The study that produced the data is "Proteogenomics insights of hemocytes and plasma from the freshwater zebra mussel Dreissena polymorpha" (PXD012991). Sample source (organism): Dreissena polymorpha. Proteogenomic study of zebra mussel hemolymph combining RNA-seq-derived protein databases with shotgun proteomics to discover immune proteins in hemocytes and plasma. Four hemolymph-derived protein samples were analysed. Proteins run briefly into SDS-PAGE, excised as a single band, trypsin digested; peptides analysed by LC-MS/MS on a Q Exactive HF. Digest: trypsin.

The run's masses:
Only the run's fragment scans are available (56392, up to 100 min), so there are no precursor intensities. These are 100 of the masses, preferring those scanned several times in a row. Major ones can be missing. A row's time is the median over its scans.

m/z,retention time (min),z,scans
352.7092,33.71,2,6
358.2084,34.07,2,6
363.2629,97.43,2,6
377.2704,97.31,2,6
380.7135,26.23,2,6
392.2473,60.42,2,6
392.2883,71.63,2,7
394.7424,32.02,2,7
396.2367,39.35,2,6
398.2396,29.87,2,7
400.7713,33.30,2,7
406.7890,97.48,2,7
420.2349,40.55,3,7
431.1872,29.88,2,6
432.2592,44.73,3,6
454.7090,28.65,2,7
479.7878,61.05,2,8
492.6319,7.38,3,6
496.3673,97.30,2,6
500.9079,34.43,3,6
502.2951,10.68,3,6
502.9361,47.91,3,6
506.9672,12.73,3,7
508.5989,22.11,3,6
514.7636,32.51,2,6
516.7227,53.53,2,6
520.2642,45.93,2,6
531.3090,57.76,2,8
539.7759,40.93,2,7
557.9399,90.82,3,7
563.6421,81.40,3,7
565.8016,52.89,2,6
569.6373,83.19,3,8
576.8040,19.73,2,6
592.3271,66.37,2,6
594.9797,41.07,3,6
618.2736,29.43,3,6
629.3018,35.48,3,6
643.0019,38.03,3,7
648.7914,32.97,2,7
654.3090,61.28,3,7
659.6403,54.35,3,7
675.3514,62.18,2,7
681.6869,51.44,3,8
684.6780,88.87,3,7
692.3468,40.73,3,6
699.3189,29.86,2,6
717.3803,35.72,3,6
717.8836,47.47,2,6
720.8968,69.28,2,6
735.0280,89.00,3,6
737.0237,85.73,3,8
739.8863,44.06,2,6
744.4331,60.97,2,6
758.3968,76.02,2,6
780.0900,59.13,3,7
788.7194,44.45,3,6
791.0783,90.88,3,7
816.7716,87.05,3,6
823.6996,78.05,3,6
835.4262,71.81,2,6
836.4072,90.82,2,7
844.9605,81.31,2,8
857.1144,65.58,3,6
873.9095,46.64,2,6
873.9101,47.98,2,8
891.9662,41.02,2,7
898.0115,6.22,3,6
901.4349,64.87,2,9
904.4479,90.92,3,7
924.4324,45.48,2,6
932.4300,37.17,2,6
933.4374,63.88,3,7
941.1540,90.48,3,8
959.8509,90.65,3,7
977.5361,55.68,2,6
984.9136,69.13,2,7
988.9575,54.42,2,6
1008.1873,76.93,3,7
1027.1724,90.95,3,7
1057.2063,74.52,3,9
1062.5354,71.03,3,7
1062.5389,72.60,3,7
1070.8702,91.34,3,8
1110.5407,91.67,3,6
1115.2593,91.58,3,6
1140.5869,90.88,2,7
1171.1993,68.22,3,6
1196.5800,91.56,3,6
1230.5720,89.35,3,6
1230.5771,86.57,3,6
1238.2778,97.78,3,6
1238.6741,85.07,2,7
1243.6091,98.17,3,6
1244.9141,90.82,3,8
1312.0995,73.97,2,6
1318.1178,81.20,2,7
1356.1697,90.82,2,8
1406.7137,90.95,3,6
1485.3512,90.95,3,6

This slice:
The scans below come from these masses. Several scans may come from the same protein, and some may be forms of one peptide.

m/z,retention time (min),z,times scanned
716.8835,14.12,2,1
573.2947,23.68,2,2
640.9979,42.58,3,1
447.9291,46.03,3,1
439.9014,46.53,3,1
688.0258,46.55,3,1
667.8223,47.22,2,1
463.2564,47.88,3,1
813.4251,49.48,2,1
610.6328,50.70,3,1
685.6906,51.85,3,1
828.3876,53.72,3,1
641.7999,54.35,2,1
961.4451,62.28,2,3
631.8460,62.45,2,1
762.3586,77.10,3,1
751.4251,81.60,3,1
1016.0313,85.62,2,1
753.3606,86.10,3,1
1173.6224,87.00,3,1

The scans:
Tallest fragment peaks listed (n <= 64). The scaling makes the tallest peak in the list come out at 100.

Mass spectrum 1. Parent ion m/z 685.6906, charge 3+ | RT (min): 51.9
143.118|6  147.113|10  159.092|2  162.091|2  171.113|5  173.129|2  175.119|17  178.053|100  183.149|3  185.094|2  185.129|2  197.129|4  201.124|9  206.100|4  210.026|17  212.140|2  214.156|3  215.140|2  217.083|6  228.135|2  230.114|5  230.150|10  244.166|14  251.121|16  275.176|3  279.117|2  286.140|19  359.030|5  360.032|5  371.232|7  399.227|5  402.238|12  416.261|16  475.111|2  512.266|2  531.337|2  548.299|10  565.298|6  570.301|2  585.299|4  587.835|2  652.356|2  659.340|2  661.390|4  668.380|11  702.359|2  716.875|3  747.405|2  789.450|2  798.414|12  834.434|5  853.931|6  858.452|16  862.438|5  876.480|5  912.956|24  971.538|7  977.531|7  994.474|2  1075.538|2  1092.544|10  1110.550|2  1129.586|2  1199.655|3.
Putative IDs:
1. TKTQYEELQSTVDSLRR picked at isotope +1, 99%
Ions assigned:
- y1, 175.119
- y4, 531.337
- y10^2, 587.835
- y11^2, 652.356
- y12^2, 716.875
- y13^2, 798.414
- y15^2, 912.956
- b2, 230.150
- b15^2, 862.438
- y14-NH3^2, 853.931
- b2-H2O, 212.140

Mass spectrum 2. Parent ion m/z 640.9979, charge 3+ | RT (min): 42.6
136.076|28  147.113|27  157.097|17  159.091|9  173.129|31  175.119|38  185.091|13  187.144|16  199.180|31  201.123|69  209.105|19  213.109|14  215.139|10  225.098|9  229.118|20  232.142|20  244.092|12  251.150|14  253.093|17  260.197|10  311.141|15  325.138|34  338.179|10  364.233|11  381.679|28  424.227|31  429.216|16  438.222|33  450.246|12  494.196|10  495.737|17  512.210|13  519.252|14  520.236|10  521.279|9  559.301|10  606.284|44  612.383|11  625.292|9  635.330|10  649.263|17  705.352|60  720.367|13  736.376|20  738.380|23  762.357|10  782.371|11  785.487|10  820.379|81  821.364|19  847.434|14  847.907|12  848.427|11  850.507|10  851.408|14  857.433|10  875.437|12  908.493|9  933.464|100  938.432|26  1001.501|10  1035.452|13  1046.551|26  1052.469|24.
Putative IDs:
1. ILHDTASHIIDVSSAEGR, 99%
Ions assigned:
- y1, 175.119
- y2, 232.142
- y5, 519.252
- y6, 606.284
- y7, 705.352
- y8, 820.379
- y9, 933.464
- y10, 1046.551
- y16^2, 847.907
- b3, 364.233
- b7, 738.380
- b8, 875.437
- b8^2, 438.222
- b7-H2O, 720.367
- b8-H2O, 857.433
- b8-H2O^2, 429.216
- b14-H2O^2, 736.376
- a2, 199.180
- SH internal, 225.098
- LH internal, 251.150
- HD internal, 253.093
Likely interfering peptide: DLNSDTNAFQR/2 at m/z 640.80, with b2 229.118, y3 450.246, y4 521.279, y5 635.330, y8 938.432, y9 1052.469

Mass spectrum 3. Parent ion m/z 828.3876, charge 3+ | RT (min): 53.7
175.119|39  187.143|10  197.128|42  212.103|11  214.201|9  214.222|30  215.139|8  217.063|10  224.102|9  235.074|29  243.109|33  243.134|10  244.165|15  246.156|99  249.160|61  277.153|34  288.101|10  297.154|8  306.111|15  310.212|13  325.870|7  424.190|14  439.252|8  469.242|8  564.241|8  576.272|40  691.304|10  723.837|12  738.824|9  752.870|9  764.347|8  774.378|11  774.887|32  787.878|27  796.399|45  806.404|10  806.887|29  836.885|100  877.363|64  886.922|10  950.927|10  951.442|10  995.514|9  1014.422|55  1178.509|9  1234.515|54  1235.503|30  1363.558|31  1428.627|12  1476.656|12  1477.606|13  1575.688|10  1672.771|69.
Putative IDs:
1. YIM[Oxidation]SAAGVPVIEGYHGEDQSDAR picked at isotope +2, 99%
Ions assigned:
- y1, 175.119
- y2, 246.156
- y5, 576.272
- y6, 691.304
- y8, 877.363
- y9, 1014.422
- y11, 1234.515
- y12, 1363.558
- y13, 1476.656
- y13^2, 738.824
- y14, 1575.688
- y15, 1672.771
- y15^2, 836.885
- b2, 277.153
- b3, 424.190
- b5-H2O, 564.241
- b17-H2O^2, 886.922
- a2, 249.160
- VP internal, 197.128
- IE-CO internal, 215.139
- M[Oxidation]S-H2O internal, 217.063
- M[Oxidation]S internal, 235.074
- IE internal, 243.134
- M[Oxidation]SA-H2O internal, 288.101
- M[Oxidation]SA internal, 306.111
- PVI internal, 310.212
- PVIE internal, 439.252

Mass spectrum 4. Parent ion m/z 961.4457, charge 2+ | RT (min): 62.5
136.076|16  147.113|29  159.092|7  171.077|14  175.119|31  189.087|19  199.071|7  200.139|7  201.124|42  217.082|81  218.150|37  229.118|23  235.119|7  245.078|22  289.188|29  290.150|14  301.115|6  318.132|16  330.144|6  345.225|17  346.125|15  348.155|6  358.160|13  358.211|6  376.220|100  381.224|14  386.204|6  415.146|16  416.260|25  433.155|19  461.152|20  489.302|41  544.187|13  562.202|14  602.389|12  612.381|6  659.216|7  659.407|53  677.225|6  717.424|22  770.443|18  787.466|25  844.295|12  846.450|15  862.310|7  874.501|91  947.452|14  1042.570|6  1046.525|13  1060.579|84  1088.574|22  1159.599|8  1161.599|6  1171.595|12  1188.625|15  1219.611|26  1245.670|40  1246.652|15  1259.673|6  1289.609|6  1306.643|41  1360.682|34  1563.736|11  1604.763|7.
Putative IDs:
1. DLEEQSMQNESTIAGLR picked at isotope +1, 65%
2. DLEEQ[Deamidated]SMQNESTIAGLR, 25%
The 1 Da shift has two readings: isotope or deamidation.
Ions assigned, taking the likeliest candidate:
- y1, 175.119
- y3, 345.225
- y4, 416.260
- y7, 717.424
- y10, 1088.574
- y11, 1219.611
- y12, 1306.643
- y14, 1563.736
- b2, 229.118
- b3, 358.160
- y6-H2O, 612.381
- y12-NH3, 1289.609
- a2, 201.124
- EST internal, 318.132

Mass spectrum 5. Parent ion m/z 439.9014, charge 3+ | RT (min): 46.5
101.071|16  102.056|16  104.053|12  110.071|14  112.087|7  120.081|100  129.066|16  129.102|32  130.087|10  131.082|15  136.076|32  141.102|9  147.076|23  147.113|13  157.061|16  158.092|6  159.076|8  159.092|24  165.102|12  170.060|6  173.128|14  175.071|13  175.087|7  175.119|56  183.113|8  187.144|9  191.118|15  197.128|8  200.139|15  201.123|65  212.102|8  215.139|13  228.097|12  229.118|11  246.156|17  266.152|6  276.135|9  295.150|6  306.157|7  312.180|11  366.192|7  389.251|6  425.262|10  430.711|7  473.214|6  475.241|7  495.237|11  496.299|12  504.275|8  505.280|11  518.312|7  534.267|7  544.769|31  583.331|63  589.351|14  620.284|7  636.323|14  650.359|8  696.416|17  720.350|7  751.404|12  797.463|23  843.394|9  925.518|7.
Putative IDs:
1. SSAFQTISALHR, 99%
Ions assigned:
- y1, 175.119
- y2, 312.180
- y3, 425.262
- y4, 496.299
- y5, 583.331
- y6, 696.416
- y7, 797.463
- y8, 925.518
- b2, 175.071
- y1-NH3, 158.092
- y2-NH3, 295.150
- b2-H2O, 157.061
- b3-H2O, 228.097
- a2, 147.076
- immonium Q, 101.071
- immonium H, 110.071
- immonium R-NH3, 112.087
- immonium F, 120.081

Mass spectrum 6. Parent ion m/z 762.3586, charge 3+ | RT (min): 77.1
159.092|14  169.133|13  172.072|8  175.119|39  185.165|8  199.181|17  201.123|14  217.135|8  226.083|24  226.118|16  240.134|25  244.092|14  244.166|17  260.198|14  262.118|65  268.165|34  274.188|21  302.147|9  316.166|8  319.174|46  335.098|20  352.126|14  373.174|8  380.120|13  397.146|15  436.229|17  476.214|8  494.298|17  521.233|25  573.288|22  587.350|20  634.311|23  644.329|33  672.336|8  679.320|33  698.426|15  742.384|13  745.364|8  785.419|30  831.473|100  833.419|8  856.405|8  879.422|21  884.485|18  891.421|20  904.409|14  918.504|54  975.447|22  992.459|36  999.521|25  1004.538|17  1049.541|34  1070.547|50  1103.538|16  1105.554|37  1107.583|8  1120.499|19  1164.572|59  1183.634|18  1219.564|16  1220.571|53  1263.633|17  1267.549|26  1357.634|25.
Putative IDs:
1. ENGNLSAEIHDLTEQLSDGSR, 99%
Ions assigned:
- y1, 175.119
- y3, 319.174
- y5, 521.233
- y6, 634.311
- y8, 891.421
- y9, 992.459
- y10, 1105.554
- y11, 1220.571
- y12, 1357.634
- y12^2, 679.320
- y16^2, 879.422
- b2, 244.092
- y3-NH3, 302.147
- y7-NH3^2, 373.174
- y9-NH3, 975.447
- b2-H2O, 226.083
- b4-H2O, 397.146
Likely interfering peptide: KEDWLTSDKLADVYQSFIK/3 at m/z 762.73, with y2 260.198, y4 494.298, b5 672.336, y6 785.419, y7 884.485, y9 1070.547, b9 1103.538, y10 1183.634

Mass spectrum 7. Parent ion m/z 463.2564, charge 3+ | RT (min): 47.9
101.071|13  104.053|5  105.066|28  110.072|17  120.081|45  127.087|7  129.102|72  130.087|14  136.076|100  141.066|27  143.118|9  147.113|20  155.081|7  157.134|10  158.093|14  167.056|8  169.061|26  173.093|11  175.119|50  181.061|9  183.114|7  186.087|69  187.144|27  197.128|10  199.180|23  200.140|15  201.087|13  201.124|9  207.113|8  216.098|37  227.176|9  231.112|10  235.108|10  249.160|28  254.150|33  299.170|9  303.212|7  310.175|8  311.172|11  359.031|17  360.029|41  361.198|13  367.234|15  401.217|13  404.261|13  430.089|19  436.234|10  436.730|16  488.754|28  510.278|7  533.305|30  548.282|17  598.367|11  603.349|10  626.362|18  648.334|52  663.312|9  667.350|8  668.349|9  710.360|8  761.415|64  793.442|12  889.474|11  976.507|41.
Putative IDs:
1. ANLLSQLDETKR, 99%
Ions assigned:
- y1, 175.119
- y2, 303.212
- y3, 404.261
- y4, 533.305
- y5, 648.334
- y6, 761.415
- y7, 889.474
- y8, 976.507
- y8^2, 488.754
- b2, 186.087
- b3, 299.170
- y7-H2O^2, 436.234
- y7-NH3^2, 436.730
- b2-NH3, 169.061
- a2, 158.093
- immonium Q, 101.071

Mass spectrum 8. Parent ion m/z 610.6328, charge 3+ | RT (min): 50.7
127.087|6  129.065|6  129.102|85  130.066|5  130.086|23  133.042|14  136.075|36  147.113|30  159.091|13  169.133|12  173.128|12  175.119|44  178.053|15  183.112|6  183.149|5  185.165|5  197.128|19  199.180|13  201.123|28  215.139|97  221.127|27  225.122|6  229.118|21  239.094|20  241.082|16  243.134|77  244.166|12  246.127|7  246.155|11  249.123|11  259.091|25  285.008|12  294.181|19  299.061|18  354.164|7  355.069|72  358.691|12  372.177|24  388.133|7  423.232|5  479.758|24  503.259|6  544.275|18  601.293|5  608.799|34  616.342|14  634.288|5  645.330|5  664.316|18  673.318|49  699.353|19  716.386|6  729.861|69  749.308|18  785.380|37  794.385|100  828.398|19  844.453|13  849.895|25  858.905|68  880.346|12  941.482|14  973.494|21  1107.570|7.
Putative IDs:
1. IEELEEELEAERANR, 99%
Ions assigned:
- y1, 175.119
- y6, 716.386
- y6^2, 358.691
- y8^2, 479.758
- y9^2, 544.275
- y10^2, 608.799
- y11^2, 673.318
- y12^2, 729.861
- y13^2, 794.385
- y14^2, 858.905
- b2, 243.134
- b3, 372.177
- b14^2, 828.398
- y6-NH3, 699.353
- y8-NH3, 941.482
- y11-H2O^2, 664.316
- y13-H2O^2, 785.380
- y14-H2O^2, 849.895
- b2-H2O, 225.122
- b3-H2O, 354.164
- a2, 215.139
- EE-H2O internal, 241.082
- EE internal, 259.091
- EEE internal, 388.133
Likely interfering peptide: TFEEVIAEQR/2 at m/z 611.31, with b2 249.123, y4 503.259, y5 616.342, y7 844.453, y8 973.494

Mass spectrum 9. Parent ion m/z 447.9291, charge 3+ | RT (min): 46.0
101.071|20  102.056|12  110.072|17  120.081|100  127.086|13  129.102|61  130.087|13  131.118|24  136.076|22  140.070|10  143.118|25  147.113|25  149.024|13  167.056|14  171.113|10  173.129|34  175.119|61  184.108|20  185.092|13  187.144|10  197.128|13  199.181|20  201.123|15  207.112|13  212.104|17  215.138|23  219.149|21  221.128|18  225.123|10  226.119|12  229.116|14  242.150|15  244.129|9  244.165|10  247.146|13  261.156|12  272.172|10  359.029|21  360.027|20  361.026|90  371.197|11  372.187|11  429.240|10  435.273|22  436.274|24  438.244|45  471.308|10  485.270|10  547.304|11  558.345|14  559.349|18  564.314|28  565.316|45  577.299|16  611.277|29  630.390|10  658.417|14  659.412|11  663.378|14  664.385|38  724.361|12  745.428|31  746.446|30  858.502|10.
Putative IDs:
1. LQELIDKLQNK, 90%
Ions assigned:
- y1, 147.113
- y2, 261.156
- y5, 630.390
- y6, 745.428
- y7, 858.502
- b2, 242.150
- b3, 371.197
- y1-H2O, 129.102
- y1-NH3, 130.087
- y2-NH3, 244.129
- y3-NH3, 372.187
- y4-NH3, 485.270
- b2-NH3, 225.123
- immonium Q, 101.071
- immonium E, 102.056

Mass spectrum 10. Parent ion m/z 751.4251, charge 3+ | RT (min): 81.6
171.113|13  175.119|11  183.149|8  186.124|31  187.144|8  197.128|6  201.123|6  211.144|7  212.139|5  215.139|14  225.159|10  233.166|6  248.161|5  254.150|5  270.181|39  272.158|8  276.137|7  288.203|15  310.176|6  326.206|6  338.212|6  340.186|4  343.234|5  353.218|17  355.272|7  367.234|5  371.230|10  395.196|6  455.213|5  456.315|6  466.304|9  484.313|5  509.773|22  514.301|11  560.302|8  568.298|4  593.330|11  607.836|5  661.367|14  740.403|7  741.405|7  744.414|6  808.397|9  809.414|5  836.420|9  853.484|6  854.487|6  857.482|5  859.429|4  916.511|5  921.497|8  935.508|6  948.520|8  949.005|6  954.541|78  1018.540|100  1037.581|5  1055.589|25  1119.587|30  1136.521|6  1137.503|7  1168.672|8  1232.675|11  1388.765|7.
Putative IDs:
1. [Gln->pyro-Glu]-QKISTSTKPVGLQKDALEGIR, 20%
2. SPIRKTSVPTSAVAGQLMRPR, 10%
3. something else, 70%
The fragments do not clearly separate these candidates.
Ions assigned, taking the likeliest candidate:
- y1, 175.119
- y2, 288.203
- b3, 353.218
- b8, 857.482
- a2, 212.139

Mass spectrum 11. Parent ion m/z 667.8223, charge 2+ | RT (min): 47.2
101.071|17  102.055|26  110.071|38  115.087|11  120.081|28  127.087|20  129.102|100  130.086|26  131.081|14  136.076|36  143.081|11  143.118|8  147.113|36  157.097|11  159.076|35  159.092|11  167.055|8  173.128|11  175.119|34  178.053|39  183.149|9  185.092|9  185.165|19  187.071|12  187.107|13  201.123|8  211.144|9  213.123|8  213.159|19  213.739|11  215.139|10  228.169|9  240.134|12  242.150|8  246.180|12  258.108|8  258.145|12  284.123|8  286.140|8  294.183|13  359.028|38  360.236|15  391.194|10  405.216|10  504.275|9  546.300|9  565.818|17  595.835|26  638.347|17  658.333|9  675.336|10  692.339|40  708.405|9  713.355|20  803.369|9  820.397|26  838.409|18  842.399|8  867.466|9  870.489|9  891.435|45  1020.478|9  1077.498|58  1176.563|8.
Putative IDs:
1. SAVGEAQGMLSER, 99%
Ions assigned:
- y1, 175.119
- y3, 391.194
- y4, 504.275
- y6, 692.339
- y7, 820.397
- y8, 891.435
- y9, 1020.478
- y10, 1077.498
- y11, 1176.563
- b2, 159.076
- b3, 258.145
- y7-NH3, 803.369
- b3-H2O, 240.134
- a2, 131.081
- GEA internal, 258.108
- VGE internal, 286.140
- immonium Q, 101.071
- immonium E, 102.055

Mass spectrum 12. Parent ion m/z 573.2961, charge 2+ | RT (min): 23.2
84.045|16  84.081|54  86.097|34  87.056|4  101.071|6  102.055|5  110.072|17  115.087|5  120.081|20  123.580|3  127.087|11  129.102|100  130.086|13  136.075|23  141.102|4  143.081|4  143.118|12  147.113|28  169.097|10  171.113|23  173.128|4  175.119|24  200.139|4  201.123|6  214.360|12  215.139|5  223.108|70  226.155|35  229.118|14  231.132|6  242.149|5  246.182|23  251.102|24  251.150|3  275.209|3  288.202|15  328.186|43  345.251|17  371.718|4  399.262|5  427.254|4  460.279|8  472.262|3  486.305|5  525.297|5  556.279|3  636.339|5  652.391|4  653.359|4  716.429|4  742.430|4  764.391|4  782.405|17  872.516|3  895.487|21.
Putative IDs:
1. SYLEQSYKK, 99%
Ions assigned:
- y1, 147.113
- y2, 275.209
- y4, 525.297
- y5, 653.359
- y6, 782.405
- y7, 895.487
- b2, 251.102
- y1-H2O, 129.102
- y1-NH3, 130.086
- y5-NH3, 636.339
- y6-H2O, 764.391
- a2, 223.108
- immonium E-H2O, 84.045
- immonium K-NH3, 84.081
- immonium L/I, 86.097
- immonium Q, 101.071
- immonium E, 102.055
- immonium Y, 136.075

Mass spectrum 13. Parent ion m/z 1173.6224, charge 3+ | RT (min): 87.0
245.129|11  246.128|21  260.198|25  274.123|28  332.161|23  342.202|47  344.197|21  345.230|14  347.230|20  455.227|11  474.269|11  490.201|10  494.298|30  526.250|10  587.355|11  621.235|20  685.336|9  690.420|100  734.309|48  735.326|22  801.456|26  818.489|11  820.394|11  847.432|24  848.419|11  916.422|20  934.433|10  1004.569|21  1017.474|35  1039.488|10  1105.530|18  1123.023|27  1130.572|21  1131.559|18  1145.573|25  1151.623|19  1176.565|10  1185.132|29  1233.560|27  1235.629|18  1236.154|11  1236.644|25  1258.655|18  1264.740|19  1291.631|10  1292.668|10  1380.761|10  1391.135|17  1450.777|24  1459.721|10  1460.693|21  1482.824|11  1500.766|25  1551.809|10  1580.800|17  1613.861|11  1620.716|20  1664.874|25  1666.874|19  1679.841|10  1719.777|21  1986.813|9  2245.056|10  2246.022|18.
Putative IDs:
1. C[Carbamidomethyl]IIPN[Deamidated]EVKTPGLIDAALVLNQLQC[Carbamidomethyl]NGVLEGIR, 85%
2. something else, 15%
Ions assigned:
- y3, 345.230
- y4, 474.269
- y5, 587.355
- y10, 1145.573
- y11, 1258.655
- y13, 1500.766
- y14, 1613.861
- b2, 274.123
- b14, 1551.809
- b16^2, 847.432
- y12-NH3^2, 685.336
- a2, 246.128

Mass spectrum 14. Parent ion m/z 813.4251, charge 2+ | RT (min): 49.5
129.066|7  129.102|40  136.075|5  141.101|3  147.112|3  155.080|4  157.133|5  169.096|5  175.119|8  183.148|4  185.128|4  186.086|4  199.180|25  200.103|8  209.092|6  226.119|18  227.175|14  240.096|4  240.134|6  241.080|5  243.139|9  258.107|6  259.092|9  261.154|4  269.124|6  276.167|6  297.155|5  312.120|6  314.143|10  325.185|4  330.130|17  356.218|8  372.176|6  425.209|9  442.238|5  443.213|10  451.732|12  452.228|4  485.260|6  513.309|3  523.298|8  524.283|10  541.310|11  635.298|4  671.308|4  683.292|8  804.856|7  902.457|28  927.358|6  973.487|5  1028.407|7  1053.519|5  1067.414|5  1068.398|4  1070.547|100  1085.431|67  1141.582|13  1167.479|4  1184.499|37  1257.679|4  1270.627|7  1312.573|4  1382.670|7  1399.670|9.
Putative IDs:
1. IIEEAPAPGLTEETR, 99%
Ions assigned:
- y1, 175.119
- y2, 276.167
- y5, 635.298
- y8, 902.457
- y8^2, 451.732
- y9, 973.487
- y10, 1070.547
- y11, 1141.582
- y12, 1270.627
- y13, 1399.670
- b2, 227.175
- b3, 356.218
- b4, 485.260
- y10-NH3, 1053.519
- a2, 199.180
- APG internal, 226.119
- APA internal, 240.134
- EEA-H2O internal, 312.120
- EEA internal, 330.130
- IEE internal, 372.176
- IEEA internal, 443.213

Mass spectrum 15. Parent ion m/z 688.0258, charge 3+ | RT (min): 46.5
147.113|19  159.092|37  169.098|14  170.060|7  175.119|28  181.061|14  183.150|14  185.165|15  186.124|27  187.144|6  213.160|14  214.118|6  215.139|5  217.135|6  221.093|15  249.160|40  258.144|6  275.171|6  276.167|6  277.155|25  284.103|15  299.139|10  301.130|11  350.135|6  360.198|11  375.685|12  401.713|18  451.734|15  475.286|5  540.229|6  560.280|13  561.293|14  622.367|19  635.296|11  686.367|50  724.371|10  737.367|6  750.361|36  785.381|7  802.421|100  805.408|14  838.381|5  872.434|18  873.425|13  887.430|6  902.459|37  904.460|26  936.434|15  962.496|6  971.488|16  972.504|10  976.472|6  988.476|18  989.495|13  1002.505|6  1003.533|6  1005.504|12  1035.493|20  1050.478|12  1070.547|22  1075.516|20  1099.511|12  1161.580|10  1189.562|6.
Putative IDs:
1. [Carbamyl]-HQKIIEEAPAPGLTEETR, 20%
2. HQK[Carbamyl]IIEEAPAPGLTEETR, 10%
3. something else, 70%
Localization is not certain.
Ions assigned, taking the likeliest candidate:
- y1, 175.119
- y2, 276.167
- y5, 635.296
- y7, 805.408
- y8, 902.459
- y8^2, 451.734
- y10, 1070.547
- b7-NH3, 904.460

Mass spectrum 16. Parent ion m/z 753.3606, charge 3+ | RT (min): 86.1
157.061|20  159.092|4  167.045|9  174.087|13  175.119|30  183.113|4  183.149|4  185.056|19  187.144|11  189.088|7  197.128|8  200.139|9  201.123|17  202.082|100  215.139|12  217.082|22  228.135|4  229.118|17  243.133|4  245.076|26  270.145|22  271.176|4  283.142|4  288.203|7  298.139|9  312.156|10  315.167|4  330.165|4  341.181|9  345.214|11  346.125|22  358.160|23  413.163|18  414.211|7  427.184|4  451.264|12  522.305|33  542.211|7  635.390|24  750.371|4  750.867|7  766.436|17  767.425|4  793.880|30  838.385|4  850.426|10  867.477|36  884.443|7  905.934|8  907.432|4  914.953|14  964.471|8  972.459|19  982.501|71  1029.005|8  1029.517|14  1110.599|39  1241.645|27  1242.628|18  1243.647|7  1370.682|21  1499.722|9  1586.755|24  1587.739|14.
Putative IDs:
1. SNLDEISEEMKDTMLAYLR, 99%
Ions assigned:
- y1, 175.119
- y2, 288.203
- y3, 451.264
- y4, 522.305
- y5, 635.390
- y6, 766.436
- y7, 867.477
- y8, 982.501
- y9, 1110.599
- y10, 1241.645
- y11, 1370.682
- y12, 1499.722
- y12^2, 750.371
- y13, 1586.755
- y13^2, 793.880
- y14^2, 850.426
- y15^2, 914.953
- y16^2, 972.459
- y17^2, 1029.005
- b2, 202.082
- b3, 315.167
- y2-NH3, 271.176
- y15-H2O^2, 905.934
- b2-NH3, 185.056
- b3-NH3, 298.139
- b4-NH3, 413.163
- b5-NH3, 542.211
- a2, 174.087
- IS-H2O internal, 183.113
- SE-CO internal, 189.088
- NL-CO internal, 200.139
- IS internal, 201.123
- EI-CO internal, 215.139
- SE internal, 217.082
- NL internal, 228.135
- LD internal, 229.118
- EI internal, 243.133
- DE internal, 245.076
- EIS-H2O internal, 312.156
- EIS internal, 330.165
- SEE internal, 346.125
- LDE internal, 358.160
- y12^2 13C, 750.867

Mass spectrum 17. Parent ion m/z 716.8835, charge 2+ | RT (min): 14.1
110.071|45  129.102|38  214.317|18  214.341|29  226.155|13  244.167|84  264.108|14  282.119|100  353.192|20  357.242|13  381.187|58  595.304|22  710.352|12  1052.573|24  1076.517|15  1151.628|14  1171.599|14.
Putative IDs:
1. SGHVVSEDHKLPK, 90%
Ions assigned:
- y2, 244.167
- y9, 1052.573
- y10, 1151.628
- b3, 282.119
- b4, 381.187
- b10, 1076.517
- b11^2, 595.304
- y1-H2O, 129.102
- y2-H2O, 226.155
- b3-H2O, 264.108
- b11-H2O, 1171.599
- a4, 353.192
- immonium H, 110.071

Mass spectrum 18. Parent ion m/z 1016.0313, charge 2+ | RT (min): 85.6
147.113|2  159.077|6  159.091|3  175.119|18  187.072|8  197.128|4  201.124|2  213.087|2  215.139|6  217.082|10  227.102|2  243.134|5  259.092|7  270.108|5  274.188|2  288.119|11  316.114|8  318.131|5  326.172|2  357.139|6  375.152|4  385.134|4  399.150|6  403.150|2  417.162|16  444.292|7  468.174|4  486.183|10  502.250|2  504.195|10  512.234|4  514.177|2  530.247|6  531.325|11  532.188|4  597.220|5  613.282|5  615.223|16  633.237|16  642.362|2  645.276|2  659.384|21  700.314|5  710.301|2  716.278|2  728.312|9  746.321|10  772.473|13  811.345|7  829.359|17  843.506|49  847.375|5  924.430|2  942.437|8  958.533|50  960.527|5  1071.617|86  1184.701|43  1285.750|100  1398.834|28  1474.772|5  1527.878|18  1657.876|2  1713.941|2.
Putative IDs:
1. TDTGEEITILDAIQSGLVR, 99%
Ions assigned:
- y1, 175.119
- y2, 274.188
- y4, 444.292
- y5, 531.325
- y6, 659.384
- y7, 772.473
- y8, 843.506
- y9, 958.533
- y10, 1071.617
- y11, 1184.701
- y12, 1285.750
- y13, 1398.834
- y14, 1527.878
- y16, 1713.941
- b2, 217.082
- b3, 318.131
- b4, 375.152
- b5, 504.195
- b6, 633.237
- b7, 746.321
- b8, 847.375
- y6-NH3, 642.362
- b4-H2O, 357.139
- b5-H2O, 486.183
- b6-H2O, 615.223
- b7-H2O, 728.312
- b8-H2O, 829.359
- b9-H2O, 942.437
- TG internal, 159.077
- GE internal, 187.072
- IT-H2O internal, 197.128
- IT internal, 215.139
- EI internal, 243.134
- EE internal, 259.092
- TGE-H2O internal, 270.108
- TGE internal, 288.119
- GEE internal, 316.114
- TGEE internal, 417.162

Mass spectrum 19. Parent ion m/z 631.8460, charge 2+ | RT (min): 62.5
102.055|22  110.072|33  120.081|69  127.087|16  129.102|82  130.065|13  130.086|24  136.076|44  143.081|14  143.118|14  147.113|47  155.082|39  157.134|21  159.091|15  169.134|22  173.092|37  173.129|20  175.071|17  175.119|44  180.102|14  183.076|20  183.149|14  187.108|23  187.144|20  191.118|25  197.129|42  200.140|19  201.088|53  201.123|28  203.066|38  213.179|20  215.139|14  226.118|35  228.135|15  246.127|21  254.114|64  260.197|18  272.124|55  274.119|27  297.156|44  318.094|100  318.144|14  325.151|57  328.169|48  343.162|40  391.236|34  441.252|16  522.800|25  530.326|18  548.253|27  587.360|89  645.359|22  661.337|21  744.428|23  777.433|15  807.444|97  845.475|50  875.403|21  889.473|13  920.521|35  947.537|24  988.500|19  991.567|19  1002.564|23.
Putative IDs:
1. EAAAIGYPVMIK, 99%
Ions assigned:
- y1, 147.113
- y2, 260.197
- y3, 391.236
- y5, 587.360
- y7, 807.444
- y8, 920.521
- y9, 991.567
- b2, 201.088
- b3, 272.124
- b4, 343.162
- y1-H2O, 129.102
- y1-NH3, 130.086
- b2-H2O, 183.076
- b3-H2O, 254.114
- b4-H2O, 325.151
- a1, 102.055
- a2, 173.092
- GYP internal, 318.144
- PVM internal, 328.169
- PVMI internal, 441.252
- immonium Y, 136.076
Likely interfering peptide: SDDVTVDAGLAAK/2 at m/z 631.32, with b2 203.066, b3 318.094, y6 530.326, y7 645.359, y8 744.428, y9 845.475

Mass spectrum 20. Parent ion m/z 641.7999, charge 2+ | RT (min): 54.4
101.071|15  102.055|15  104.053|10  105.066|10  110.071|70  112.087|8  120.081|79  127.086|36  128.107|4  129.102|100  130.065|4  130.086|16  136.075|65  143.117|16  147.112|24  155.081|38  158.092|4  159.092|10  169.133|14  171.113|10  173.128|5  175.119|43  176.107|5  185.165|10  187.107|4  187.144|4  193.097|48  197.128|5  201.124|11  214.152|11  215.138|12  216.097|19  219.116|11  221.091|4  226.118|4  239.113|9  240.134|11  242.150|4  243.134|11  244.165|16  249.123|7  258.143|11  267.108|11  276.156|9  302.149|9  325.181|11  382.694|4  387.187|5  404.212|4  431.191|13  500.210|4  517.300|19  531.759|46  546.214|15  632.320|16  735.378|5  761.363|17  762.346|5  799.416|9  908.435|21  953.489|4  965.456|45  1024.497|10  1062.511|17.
Putative IDs:
1. GYPGFEDLQEK, 99%
Ions assigned:
- y1, 147.112
- y2, 276.156
- y3, 404.212
- y4, 517.300
- y5, 632.320
- y6, 761.363
- y7, 908.435
- y8, 965.456
- y9, 1062.511
- y9^2, 531.759
- b2, 221.091
- y1-H2O, 129.102
- y1-NH3, 130.086
- y2-H2O, 258.143
- y3-NH3, 387.187
- a2, 193.097
- PG-CO internal, 127.086
- PG internal, 155.081
- LQ internal, 242.150
- PGF internal, 302.149
- PGFE internal, 431.191
- immonium Q, 101.071
- immonium E, 102.055
- immonium F, 120.081
- immonium Y, 136.075

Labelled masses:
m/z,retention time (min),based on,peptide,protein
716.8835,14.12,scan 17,SGHVVSEDHKLPK,Polyprenal reductase (A0A9D4J4Q0)
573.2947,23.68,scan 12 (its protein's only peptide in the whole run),SYLEQSYKK,Nuclear pore protein (A0A9D4ICV6) (rests on one peptide)
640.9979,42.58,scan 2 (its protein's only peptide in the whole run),ILHDTASHIIDVSSAEGR,Ragulator complex protein LAMTOR1 (A0A9D4KK56) (rests on one peptide)
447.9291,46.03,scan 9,LQELIDKLQNK,Myosin heavy chain (A0A9D4I5J7)
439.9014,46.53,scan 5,SSAFQTISALHR,Myosin heavy chain (A0A9D4I5J7)
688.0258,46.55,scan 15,[Carbamyl]-HQKIIEEAPAPGLTEETR (only a guess),"Methylcrotonoyl-CoA carboxylase subunit alpha, mitochondrial (A0A9D4LFF0), if the peptide is right"
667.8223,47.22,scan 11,SAVGEAQGMLSER,SH3 domain-containing protein (A0A9D4JES6)
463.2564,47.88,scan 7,ANLLSQLDETKR,Myosin heavy chain (A0A9D4I5J7)
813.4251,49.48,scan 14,IIEEAPAPGLTEETR,"Methylcrotonoyl-CoA carboxylase subunit alpha, mitochondrial (A0A9D4LFF0)"
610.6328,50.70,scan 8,IEELEEELEAERANR,Myosin heavy chain (A0A9D4I5J7)
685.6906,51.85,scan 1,TKTQYEELQSTVDSLRR picked at isotope +1,Myosin heavy chain (A0A9D4I5J7)
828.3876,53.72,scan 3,YIM[Oxidation]SAAGVPVIEGYHGEDQSDAR picked at isotope +2,"Methylcrotonoyl-CoA carboxylase subunit alpha, mitochondrial (A0A9D4LFF0)"
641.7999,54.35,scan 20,GYPGFEDLQEK,SH3 domain-containing protein (A0A9D4JES6)
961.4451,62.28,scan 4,DLEEQSMQNESTIAGLR picked at isotope +1 (uncertain),Myosin heavy chain (A0A9D4I5J7)
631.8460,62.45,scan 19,EAAAIGYPVMIK,"Methylcrotonoyl-CoA carboxylase subunit alpha, mitochondrial (A0A9D4LFF0)"
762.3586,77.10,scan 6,ENGNLSAEIHDLTEQLSDGSR,Myosin heavy chain (A0A9D4I5J7)
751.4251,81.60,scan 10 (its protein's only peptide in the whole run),[Gln->pyro-Glu]-QKISTSTKPVGLQKDALEGIR (only a guess),"Uncharacterized protein (A0A9D4DL70), if the peptide is right (rests on one peptide)"
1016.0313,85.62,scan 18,TDTGEEITILDAIQSGLVR,SH3 domain-containing protein (A0A9D4JES6)
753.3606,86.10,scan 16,SNLDEISEEMKDTMLAYLR,SH3 domain-containing protein (A0A9D4JES6)
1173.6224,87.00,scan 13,C[Carbamidomethyl]IIPN[Deamidated]EVKTPGLIDAALVLNQLQC[Carbamidomethyl]NGVLEGIR,Myosin heavy chain (A0A9D4I5J7)

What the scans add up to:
- Scans 1, 4, 5, 6, 7, 8, 9 and 13: 8 peptides of Myosin heavy chain (DPMN_182601, A0A9D4I5J7). These scans cover residues 640-651, 671-702, 1113-1127, 1175-1191, 1304-1315, 1482-1519 and 1862-1872 of its 1947 residues.
- Scans 3, 14 and 19: 3 peptides of Methylcrotonoyl-CoA carboxylase subunit alpha, mitochondrial (DPMN_100243, A0A9D4LFF0). These scans cover residues 146-168, 172-183 and 263-277 of its 600 residues. Scan 15 may belong here too.
- Scans 11, 16, 18 and 20: 4 peptides of SH3 domain-containing protein (DPMN_134308, A0A9D4JES6). These scans cover residues 60-72, 236-254, 414-424 and 724-742 of its 863 residues.